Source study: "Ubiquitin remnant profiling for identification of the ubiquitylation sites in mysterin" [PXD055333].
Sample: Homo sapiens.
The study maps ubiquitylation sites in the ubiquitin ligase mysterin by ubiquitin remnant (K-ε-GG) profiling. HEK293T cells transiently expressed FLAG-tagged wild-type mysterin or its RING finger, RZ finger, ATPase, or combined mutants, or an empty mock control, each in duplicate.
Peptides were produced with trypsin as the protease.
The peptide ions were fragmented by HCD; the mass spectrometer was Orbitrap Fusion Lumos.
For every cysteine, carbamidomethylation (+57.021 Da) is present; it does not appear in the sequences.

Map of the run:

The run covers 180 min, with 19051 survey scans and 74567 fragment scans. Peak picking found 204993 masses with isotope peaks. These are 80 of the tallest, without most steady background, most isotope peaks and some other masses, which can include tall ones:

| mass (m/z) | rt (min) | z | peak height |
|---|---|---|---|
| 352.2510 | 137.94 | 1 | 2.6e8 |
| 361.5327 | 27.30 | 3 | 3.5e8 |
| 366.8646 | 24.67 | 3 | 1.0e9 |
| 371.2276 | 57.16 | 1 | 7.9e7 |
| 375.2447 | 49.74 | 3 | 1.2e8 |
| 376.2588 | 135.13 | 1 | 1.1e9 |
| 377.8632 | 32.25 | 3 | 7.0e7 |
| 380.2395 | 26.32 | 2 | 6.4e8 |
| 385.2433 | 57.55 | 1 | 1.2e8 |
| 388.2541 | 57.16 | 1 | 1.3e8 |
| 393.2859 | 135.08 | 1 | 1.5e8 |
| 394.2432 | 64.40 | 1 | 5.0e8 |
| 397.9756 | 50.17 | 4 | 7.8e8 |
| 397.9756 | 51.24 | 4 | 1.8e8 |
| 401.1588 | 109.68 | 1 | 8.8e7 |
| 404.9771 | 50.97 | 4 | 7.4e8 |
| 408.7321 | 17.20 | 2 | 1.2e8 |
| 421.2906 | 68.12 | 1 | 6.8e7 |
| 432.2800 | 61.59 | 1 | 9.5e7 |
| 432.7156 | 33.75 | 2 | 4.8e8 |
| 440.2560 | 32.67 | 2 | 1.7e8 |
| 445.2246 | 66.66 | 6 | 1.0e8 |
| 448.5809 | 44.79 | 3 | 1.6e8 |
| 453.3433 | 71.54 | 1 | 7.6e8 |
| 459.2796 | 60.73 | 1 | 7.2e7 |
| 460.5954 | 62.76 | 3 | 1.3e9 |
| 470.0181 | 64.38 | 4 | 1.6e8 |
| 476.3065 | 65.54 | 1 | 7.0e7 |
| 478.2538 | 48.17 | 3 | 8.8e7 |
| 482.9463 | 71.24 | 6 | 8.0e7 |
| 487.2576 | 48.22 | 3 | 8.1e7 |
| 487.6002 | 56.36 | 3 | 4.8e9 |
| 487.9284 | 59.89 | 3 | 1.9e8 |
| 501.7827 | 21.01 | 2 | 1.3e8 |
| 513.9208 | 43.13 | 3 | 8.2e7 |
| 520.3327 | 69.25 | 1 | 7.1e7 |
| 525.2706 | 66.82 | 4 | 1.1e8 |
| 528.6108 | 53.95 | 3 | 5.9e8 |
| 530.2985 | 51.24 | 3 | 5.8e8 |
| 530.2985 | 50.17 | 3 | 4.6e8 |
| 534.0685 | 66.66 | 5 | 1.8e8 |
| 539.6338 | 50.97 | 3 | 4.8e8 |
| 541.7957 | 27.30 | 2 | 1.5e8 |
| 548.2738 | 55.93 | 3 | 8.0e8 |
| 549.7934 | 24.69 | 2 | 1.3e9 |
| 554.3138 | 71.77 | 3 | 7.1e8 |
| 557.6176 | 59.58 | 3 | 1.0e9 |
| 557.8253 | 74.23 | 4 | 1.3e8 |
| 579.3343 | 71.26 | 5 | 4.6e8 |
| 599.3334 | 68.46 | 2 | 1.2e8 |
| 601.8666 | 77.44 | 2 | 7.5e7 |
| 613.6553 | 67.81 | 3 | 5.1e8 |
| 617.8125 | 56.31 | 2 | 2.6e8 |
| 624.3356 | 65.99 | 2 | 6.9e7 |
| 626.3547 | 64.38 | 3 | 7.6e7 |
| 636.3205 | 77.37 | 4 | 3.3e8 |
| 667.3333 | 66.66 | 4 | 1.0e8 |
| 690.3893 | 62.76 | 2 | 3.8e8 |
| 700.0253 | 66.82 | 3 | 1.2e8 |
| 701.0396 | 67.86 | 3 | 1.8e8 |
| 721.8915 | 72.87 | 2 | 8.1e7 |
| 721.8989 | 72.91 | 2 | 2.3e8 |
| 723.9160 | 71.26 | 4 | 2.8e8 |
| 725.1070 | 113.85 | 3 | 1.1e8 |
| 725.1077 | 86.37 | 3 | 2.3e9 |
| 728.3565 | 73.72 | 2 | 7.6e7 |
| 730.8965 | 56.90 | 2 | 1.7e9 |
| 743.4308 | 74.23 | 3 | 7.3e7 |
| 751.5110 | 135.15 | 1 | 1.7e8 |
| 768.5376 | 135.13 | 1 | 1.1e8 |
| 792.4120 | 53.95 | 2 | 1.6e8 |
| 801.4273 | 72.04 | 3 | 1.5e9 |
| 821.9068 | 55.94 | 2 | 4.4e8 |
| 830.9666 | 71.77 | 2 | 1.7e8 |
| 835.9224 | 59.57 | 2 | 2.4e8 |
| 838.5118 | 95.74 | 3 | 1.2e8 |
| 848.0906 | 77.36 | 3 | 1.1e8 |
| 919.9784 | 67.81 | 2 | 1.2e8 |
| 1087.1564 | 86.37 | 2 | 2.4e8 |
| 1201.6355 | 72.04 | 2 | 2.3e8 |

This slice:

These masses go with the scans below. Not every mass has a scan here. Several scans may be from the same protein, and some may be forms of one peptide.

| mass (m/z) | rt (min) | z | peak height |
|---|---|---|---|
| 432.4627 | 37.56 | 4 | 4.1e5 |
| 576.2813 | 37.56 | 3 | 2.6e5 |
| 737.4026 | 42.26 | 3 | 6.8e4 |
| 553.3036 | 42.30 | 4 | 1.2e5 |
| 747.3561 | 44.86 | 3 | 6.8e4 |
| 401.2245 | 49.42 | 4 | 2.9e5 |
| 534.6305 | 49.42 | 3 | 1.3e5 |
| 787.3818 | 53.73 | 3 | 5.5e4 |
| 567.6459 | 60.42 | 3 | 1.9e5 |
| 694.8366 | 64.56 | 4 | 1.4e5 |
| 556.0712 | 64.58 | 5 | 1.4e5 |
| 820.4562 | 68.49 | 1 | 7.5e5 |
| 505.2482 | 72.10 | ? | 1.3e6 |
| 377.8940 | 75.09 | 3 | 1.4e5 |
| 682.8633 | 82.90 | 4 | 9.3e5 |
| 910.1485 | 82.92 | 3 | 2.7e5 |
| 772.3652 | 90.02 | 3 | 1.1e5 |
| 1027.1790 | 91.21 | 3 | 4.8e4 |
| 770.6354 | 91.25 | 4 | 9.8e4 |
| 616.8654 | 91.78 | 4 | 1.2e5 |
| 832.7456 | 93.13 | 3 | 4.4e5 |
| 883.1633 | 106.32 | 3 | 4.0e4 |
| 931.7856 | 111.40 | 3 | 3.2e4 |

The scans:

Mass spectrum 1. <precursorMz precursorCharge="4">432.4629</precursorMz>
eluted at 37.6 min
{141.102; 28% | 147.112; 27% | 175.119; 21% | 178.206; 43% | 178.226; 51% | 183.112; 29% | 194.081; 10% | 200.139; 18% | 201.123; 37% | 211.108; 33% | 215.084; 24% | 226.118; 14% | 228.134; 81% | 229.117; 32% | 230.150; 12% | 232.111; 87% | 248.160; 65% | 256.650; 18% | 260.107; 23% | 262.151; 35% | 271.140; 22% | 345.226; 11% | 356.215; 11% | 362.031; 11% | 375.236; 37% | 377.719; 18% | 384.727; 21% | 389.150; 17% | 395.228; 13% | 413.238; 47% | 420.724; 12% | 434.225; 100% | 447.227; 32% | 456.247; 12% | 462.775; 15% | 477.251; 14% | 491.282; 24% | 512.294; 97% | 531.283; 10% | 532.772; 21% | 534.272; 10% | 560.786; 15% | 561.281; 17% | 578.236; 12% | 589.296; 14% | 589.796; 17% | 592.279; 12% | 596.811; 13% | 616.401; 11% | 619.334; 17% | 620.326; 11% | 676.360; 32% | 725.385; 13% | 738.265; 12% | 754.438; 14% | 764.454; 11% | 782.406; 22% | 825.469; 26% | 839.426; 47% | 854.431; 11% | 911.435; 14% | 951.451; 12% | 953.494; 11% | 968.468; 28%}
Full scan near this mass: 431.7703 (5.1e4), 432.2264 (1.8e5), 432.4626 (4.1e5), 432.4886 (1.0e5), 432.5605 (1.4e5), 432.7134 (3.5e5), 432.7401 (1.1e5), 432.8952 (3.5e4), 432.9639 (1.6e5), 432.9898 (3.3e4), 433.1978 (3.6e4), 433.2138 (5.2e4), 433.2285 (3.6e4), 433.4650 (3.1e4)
Top hit: CVEENNGVAK(gg)HISR (99%)
From: Neutral amino acid transporter B(0) (SLC1A5, Q15758)
What each peak is: y1 175.119, int(GVA) 228.134, a2 232.111, y4^2+ 256.650, b2 260.107, y2 262.151, int(NGV) 271.140, y3 375.236, y5^2+ 377.719, b3 389.150, y6^2+ 413.238, y7^2+ 462.775, y8^2+ 491.282, y4 512.294, y10-NH3^2+ 596.811, y5 754.438, y6 825.469

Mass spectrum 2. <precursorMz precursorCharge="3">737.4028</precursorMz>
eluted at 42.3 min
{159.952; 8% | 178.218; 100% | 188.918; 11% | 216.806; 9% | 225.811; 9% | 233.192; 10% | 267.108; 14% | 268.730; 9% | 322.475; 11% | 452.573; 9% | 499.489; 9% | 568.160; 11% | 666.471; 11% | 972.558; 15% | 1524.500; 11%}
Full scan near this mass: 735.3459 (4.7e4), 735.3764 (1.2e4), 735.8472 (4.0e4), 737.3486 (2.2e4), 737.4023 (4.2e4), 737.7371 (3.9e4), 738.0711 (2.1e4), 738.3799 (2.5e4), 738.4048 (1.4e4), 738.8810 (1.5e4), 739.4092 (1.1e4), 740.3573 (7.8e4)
Top hit: EHPTVVPSHKSPVLDTK(gg)PK (30%) or EHPTVVPSHK(gg)SPVLDTKPK (20%) or EHPTVVPSHKSPVLDTKPK(gg) (10%)
From: Chloride channel CLIC-like protein 1 (CLCC1, Q96S66), if the peptide is right
What each peak is for the first candidate: b2 267.108, y17^2+ 972.558

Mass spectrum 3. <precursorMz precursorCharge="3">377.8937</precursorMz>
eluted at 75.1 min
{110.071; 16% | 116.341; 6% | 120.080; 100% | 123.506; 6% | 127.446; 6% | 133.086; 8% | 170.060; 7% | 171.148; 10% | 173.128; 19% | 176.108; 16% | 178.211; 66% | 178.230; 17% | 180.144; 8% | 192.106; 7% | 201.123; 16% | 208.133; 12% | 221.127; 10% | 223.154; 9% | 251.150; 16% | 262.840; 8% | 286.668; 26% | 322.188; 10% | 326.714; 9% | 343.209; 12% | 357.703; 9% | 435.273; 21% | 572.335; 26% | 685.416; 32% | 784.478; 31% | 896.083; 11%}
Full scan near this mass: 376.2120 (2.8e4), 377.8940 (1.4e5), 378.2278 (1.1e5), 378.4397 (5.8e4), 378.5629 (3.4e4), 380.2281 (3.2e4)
Top hit: FTVVLHIFR (99%)
From: Putative GTP-binding protein 6 (GTPBP6, O43824)
What each peak is: H immonium 110.071, F immonium 120.080, int(TV-CO) 173.128, int(TV) 201.123, a2 221.127, int(LH-CO) 223.154, int(LH) 251.150, y4^2+ 286.668, y2 322.188, y5^2+ 343.209, y3 435.273, y4 572.335, y5 685.416, y6 784.478

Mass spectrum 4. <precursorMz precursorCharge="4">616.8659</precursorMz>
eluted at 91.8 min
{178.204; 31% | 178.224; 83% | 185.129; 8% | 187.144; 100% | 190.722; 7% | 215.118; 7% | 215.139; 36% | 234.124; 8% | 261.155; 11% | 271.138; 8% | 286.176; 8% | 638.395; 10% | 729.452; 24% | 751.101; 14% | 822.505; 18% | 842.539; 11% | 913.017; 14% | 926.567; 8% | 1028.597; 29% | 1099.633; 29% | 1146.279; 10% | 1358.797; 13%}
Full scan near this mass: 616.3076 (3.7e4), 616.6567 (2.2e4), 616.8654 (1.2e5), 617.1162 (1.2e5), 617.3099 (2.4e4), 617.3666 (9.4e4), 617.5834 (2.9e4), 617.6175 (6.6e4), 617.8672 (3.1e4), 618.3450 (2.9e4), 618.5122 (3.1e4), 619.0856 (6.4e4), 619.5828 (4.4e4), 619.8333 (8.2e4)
Top hit: TLALIKPDAISK(gg)AGEIIEIINK (70%) or TLALIK(gg)PDAISKAGEIIEIINK (20%)
From: Nucleoside diphosphate kinase homolog 7 (NME7, Q9Y5B8)
What each peak is for the first candidate: int(LA) 185.129, a2 187.144, b2 215.139, y2 261.155, b3 286.176, y6 729.452, y7 842.539, y16^2+ 913.017, y9 1028.597, y10 1099.633

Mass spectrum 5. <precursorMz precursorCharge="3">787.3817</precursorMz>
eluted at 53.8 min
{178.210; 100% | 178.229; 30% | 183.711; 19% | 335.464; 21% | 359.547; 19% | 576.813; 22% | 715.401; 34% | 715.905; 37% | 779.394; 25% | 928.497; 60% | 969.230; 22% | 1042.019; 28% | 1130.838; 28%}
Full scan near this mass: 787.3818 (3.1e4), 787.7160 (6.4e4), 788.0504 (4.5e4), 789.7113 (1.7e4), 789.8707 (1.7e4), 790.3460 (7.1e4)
Top hit: MEEDPDDVPHGHITSLAVK(gg)R (60%)
From: N-alpha-acetyltransferase 10 (NAA10, P41227), if the peptide is right
What each peak is: y12^2+ 715.401, y12^2+ 13C 715.905, y16^2+ 928.497, y18-NH3^2+ 1042.019

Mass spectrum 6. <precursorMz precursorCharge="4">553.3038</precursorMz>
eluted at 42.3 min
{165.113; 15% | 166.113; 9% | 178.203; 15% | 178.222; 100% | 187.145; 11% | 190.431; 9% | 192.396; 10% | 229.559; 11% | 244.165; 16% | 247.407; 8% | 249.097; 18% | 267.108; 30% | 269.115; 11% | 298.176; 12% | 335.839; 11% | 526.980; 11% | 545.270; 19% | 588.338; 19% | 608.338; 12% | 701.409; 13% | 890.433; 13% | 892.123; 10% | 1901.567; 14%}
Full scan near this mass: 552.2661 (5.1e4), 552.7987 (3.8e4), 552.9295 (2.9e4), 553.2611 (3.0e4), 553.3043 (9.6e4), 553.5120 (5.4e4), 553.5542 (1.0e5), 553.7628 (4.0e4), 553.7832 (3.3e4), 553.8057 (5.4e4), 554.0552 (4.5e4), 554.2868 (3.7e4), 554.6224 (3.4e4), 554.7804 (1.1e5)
Top hit: EHPTVVPSHK(gg)SPVLDTKPK (60%)
From: Chloride channel CLIC-like protein 1 (CLCC1, Q96S66), if the peptide is right
What each peak is: y2 244.165, b2-H2O 249.097, b2 267.108, int(PTV) 298.176, y5 588.338, y6 701.409

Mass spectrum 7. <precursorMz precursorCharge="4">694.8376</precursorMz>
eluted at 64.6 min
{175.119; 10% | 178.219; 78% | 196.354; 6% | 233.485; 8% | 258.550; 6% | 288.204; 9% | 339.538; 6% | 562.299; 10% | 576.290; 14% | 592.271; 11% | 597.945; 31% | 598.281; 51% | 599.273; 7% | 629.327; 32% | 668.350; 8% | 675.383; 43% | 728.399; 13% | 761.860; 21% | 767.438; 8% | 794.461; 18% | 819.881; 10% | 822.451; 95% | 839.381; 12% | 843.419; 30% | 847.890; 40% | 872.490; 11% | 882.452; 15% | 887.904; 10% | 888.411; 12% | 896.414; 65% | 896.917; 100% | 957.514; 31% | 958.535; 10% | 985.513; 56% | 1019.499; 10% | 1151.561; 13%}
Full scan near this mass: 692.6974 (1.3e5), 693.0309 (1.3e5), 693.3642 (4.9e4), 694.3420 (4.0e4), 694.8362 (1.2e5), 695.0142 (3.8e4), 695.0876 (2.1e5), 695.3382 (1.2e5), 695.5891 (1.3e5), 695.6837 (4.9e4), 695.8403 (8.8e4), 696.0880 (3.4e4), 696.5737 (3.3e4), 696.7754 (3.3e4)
Top hit: RYELLFYPGDGSVEMHDVK(gg)NHR (99%)
From: Nucleoside diphosphate kinase homolog 7 (NME7, Q9Y5B8)
What each peak is: y1 175.119, b4 562.299, y15^3+ 597.945, y15^3+ 13C 598.281, b5 675.383, y12^2+ 761.860, a6 794.461, b6 822.451, y14-NH3^2+ 839.381, y14^2+ 847.890, y6 882.452, y15-NH3^2+ 887.904, y15-NH3^2+ 13C 888.411, y15^2+ 896.414, y15^2+ 13C 896.917, a7 957.514, b7 985.513

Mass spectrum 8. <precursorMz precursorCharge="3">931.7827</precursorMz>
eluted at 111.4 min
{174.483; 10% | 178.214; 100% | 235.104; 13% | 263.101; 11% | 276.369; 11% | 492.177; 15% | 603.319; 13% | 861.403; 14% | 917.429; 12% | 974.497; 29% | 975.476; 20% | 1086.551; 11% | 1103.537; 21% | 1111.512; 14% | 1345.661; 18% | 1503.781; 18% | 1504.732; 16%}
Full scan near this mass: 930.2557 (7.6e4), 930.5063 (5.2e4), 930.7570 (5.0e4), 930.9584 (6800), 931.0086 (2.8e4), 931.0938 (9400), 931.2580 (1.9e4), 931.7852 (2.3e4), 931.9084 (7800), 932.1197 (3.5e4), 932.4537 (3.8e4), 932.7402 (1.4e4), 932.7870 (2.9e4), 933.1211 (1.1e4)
Top hit: FDNDLQLAMELSAK(gg)ELEEWELR (90%)
From: Ankyrin repeat domain-containing protein 13A (ANKRD13A, Q8IZ07)
What each peak is: a2 235.104, b2 263.101, b4 492.177, y4 603.319, y6 861.403, b8 917.429, y7 974.497, y8 1103.537, y9 1345.661

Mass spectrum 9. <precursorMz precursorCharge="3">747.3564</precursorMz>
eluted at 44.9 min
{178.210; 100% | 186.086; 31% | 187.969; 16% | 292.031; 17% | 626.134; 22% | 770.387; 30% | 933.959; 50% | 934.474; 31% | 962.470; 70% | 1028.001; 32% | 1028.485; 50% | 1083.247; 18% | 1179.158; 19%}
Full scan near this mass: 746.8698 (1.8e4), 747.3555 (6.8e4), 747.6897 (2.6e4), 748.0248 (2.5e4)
Top hit: GQMGPTEQGPYAK(gg)TYEGRR (60%)
From: Chloride channel CLIC-like protein 1 (CLCC1, Q96S66), if the peptide is right
What each peak is: b2 186.086, y12^2+ 770.387, y15^2+ 933.959, y16^2+ 962.470

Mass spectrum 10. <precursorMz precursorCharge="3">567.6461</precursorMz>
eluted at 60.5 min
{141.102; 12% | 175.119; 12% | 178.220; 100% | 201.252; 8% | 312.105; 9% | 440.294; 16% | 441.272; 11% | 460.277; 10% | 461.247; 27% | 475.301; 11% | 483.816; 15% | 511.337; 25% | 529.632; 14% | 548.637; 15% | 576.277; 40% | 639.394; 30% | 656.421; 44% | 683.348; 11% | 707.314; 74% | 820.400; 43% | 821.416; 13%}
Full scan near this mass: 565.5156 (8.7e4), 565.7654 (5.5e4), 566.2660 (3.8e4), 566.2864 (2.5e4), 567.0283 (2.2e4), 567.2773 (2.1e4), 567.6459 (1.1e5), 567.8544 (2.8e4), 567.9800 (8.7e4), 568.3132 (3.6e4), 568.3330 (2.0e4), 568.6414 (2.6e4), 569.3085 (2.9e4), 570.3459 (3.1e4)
Top hit: RLGLAQK(gg)LMDQASR (99%)
From: N-alpha-acetyltransferase 10 (NAA10, P41227) (or a close relative)
What each peak is: y1 175.119, b4 440.294, b7^2+ 441.272, y4 461.247, b5 511.337, y5 576.277, b6 639.394, y6 707.314, y7 820.400

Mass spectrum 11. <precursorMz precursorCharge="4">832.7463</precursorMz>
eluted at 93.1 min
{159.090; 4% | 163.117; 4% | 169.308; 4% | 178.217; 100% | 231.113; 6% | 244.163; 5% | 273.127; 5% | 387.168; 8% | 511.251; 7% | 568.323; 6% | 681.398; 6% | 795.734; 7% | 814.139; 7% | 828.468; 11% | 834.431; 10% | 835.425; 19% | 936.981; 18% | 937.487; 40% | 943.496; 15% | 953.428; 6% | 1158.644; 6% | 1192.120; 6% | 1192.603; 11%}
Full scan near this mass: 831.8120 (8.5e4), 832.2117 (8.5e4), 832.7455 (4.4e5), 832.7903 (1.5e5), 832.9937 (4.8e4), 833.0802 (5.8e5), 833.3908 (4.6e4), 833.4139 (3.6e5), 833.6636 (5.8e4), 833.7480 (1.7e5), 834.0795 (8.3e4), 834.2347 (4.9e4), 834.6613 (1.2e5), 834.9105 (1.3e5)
Top hit: not identified

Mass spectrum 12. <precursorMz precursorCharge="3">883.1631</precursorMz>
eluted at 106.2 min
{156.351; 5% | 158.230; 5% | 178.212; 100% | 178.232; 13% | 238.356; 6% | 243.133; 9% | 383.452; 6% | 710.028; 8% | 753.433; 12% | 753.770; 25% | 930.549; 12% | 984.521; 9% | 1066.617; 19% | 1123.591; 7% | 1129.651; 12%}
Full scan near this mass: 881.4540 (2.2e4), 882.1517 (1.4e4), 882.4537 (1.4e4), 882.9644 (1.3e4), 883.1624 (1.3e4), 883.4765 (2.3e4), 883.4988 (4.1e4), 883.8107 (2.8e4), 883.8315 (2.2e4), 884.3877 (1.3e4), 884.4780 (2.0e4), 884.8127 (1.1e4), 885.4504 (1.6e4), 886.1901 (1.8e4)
Top hit: LEFPPGFPVK(gg)IEIPLFHVLNAR (60%)
From: Ankyrin repeat domain-containing protein 13A (ANKRD13A, Q8IZ07), if the peptide is right
What each peak is: b2 243.133, y19^3+ 753.433, y19^3+ 13C 753.770, y15^2+ 930.549, b9 984.521, y9 1066.617, y19^2+ 1129.651

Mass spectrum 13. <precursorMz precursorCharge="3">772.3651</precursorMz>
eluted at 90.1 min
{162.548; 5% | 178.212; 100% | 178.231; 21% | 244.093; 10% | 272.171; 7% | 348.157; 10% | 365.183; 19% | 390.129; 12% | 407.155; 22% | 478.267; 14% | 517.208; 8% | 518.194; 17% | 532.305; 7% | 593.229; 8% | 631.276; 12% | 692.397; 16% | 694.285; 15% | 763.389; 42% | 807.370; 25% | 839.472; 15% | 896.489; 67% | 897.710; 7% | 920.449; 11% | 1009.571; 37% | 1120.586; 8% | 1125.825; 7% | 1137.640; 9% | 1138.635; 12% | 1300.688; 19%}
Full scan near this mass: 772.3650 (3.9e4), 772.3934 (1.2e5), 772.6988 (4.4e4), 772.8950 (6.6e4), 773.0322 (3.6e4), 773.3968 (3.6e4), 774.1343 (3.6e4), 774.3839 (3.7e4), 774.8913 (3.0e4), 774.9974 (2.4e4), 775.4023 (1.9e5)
Top hit: FQNCK(gg)DLFDLILTCEER (90%)
From: RNA polymerase II subunit A C-terminal domain phosphatase SSU72 (SSU72, Q9NP77)
What each peak is: y4 593.229, y5 694.285, y6 807.370, y7 920.449

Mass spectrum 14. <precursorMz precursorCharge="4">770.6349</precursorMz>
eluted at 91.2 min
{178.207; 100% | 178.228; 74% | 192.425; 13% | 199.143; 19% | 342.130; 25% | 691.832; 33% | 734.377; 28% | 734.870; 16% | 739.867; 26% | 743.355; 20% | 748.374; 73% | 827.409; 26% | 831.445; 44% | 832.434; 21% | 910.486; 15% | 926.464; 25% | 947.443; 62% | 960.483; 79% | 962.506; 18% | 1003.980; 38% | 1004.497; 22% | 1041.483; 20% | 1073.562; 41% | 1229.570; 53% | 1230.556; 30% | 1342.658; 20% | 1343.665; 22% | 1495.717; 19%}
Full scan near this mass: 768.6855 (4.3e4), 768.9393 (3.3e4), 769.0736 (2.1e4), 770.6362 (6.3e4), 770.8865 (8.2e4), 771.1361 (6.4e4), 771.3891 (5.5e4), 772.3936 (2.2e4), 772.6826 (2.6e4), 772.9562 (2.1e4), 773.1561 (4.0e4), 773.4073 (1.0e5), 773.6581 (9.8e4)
Top hit: TK(gg)IQNAVHCTDLPEDGLLEVQYFFK (90%)
From: Nucleoside diphosphate kinase homolog 7 (NME7, Q9Y5B8)
What each peak is: int(PED) 342.130, b11^2+ 691.832, b12-NH3^2+ 739.867, b12^2+ 748.374, y6 831.445, b16^2+ 947.443, y7 960.483, b17^2+ 1003.980, y8 1073.562, b12 1495.717

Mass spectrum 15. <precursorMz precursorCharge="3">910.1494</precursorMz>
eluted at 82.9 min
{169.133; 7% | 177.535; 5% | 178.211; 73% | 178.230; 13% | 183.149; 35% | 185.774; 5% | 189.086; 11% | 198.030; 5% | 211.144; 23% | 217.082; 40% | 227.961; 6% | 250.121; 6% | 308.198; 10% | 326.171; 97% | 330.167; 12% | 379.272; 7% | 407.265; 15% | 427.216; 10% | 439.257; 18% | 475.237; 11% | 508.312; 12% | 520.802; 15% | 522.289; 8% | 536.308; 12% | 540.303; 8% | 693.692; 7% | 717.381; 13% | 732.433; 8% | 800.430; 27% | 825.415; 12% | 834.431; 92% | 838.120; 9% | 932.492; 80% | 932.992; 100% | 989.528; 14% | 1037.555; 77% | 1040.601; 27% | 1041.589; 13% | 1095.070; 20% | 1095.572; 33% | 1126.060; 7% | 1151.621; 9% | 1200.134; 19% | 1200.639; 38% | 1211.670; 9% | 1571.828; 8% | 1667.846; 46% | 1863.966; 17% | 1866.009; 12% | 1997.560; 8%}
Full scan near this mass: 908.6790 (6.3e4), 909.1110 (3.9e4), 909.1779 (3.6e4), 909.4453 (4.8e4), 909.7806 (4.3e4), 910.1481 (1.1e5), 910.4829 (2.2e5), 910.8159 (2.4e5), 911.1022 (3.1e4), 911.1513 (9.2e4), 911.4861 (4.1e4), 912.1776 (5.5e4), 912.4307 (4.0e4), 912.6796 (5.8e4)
Top hit: SELPLDPLPVPTEEGNPLLK(gg)HYR (99%)
From: Neutral amino acid transporter B(0) (SLC1A5, Q15758)
What each peak is: int(LP-CO) 183.149, a2 189.086, int(LP) 211.144, b2 217.082, int(PLP) 308.198, int(PLD) 326.171, b3 330.167, int(PLPV) 407.265, b4 427.216, int(LPLD) 439.257, y3 475.237, y7^2+ 520.802, b5-H2O 522.289, int(PLDPL) 536.308, b5 540.303, y4 717.381, y20^3+ 800.430, y13-H2O^2+ 825.415, y13^2+ 834.431, y21^3+ 838.120, y15^2+ 932.492, y15^2+ 13C 932.992, y17^2+ 1037.555, y7 1040.601, y18^2+ 1095.070, y18^2+ 13C 1095.572, y19^2+ 1151.621, y20^2+ 1200.134, y20^2+ 13C 1200.639, y9 1211.670, y13 1667.846, y15 1863.966

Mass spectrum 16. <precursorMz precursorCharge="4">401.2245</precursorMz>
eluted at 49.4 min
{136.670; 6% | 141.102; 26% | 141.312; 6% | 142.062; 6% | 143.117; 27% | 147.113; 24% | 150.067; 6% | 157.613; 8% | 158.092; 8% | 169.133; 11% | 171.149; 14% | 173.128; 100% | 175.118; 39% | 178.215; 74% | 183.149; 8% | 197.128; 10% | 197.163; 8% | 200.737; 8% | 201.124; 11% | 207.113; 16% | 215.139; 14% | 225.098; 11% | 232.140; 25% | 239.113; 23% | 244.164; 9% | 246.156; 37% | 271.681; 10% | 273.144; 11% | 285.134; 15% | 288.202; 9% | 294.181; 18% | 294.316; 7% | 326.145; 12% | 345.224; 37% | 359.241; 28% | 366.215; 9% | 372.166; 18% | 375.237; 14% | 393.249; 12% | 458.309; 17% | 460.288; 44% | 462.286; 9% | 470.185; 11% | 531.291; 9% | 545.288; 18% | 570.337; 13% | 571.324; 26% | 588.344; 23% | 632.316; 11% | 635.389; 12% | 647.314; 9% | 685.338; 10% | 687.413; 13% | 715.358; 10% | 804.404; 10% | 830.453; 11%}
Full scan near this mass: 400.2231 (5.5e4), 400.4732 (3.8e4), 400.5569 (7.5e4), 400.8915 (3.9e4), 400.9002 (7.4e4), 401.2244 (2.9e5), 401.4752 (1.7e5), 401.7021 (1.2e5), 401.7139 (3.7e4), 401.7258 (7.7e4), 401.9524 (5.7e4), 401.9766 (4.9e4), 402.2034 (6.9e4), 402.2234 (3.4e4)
Top hit: SITHSFK(gg)VQTLAR (99%)
From: Phytanoyl-CoA dioxygenase domain-containing protein 1 (PHYHD1, Q5SRE7)
What each peak is: y1-NH3 158.092, a2 173.128, y1 175.118, b2 201.124, y2 246.156, int(THS) 326.145, y3 359.241, int(HSF) 372.166, y4 460.288, y5-H2O 570.337, y5-NH3 571.324, y5 588.344, y6 687.413

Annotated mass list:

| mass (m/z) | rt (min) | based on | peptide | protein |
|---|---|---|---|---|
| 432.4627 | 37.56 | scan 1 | CVEENNGVAK(gg)HISR | SLC1A5 |
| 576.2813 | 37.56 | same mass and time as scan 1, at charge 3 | CVEENNGVAK(gg)HISR | SLC1A5 |
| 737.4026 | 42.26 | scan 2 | EHPTVVPSHKSPVLDTK(gg)PK (only a guess) | CLCC1, if the peptide is right |
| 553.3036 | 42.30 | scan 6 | EHPTVVPSHK(gg)SPVLDTKPK (uncertain) | CLCC1, if the peptide is right |
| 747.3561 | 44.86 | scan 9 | GQMGPTEQGPYAK(gg)TYEGRR (uncertain) | CLCC1, if the peptide is right |
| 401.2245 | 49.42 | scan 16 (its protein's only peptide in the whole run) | SITHSFK(gg)VQTLAR | PHYHD1 (rests on one peptide) |
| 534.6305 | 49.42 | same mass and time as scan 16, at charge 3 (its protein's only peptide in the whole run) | SITHSFK(gg)VQTLAR | PHYHD1 (rests on one peptide) |
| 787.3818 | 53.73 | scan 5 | MEEDPDDVPHGHITSLAVK(gg)R (uncertain) | NAA10, if the peptide is right |
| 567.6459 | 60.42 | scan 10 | RLGLAQK(gg)LMDQASR | NAA10 (or a close relative) |
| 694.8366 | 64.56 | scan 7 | RYELLFYPGDGSVEMHDVK(gg)NHR | NME7 |
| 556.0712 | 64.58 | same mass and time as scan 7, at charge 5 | RYELLFYPGDGSVEMHDVK(gg)NHR | NME7 |
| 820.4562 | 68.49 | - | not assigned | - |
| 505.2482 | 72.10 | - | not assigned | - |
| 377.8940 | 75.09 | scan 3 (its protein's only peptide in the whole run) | FTVVLHIFR | GTPBP6 (rests on one peptide) |
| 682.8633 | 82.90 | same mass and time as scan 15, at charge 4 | SELPLDPLPVPTEEGNPLLK(gg)HYR | SLC1A5 |
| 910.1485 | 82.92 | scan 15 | SELPLDPLPVPTEEGNPLLK(gg)HYR | SLC1A5 |
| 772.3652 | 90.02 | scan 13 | FQNCK(gg)DLFDLILTCEER | SSU72 |
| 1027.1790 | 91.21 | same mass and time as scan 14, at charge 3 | TK(gg)IQNAVHCTDLPEDGLLEVQYFFK | NME7 |
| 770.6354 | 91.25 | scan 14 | TK(gg)IQNAVHCTDLPEDGLLEVQYFFK | NME7 |
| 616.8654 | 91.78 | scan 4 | TLALIKPDAISK(gg)AGEIIEIINK (site uncertain) | NME7 |
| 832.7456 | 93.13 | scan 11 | not assigned | - |
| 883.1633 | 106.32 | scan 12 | LEFPPGFPVK(gg)IEIPLFHVLNAR (uncertain) | ANKRD13A, if the peptide is right |
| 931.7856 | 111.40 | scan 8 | FDNDLQLAMELSAK(gg)ELEEWELR | ANKRD13A |

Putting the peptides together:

- Scans 1 and 15: 2 peptides of Neutral amino acid transporter B(0) (SLC1A5, Q15758). These scans cover residues 363-376 and 503-525 of its 541 residues.
- Scans 4, 7 and 14: 3 peptides of Nucleoside diphosphate kinase homolog 7 (NME7, Q9Y5B8). These scans cover residues 23-44, 94-115 and 348-372 of its 376 residues.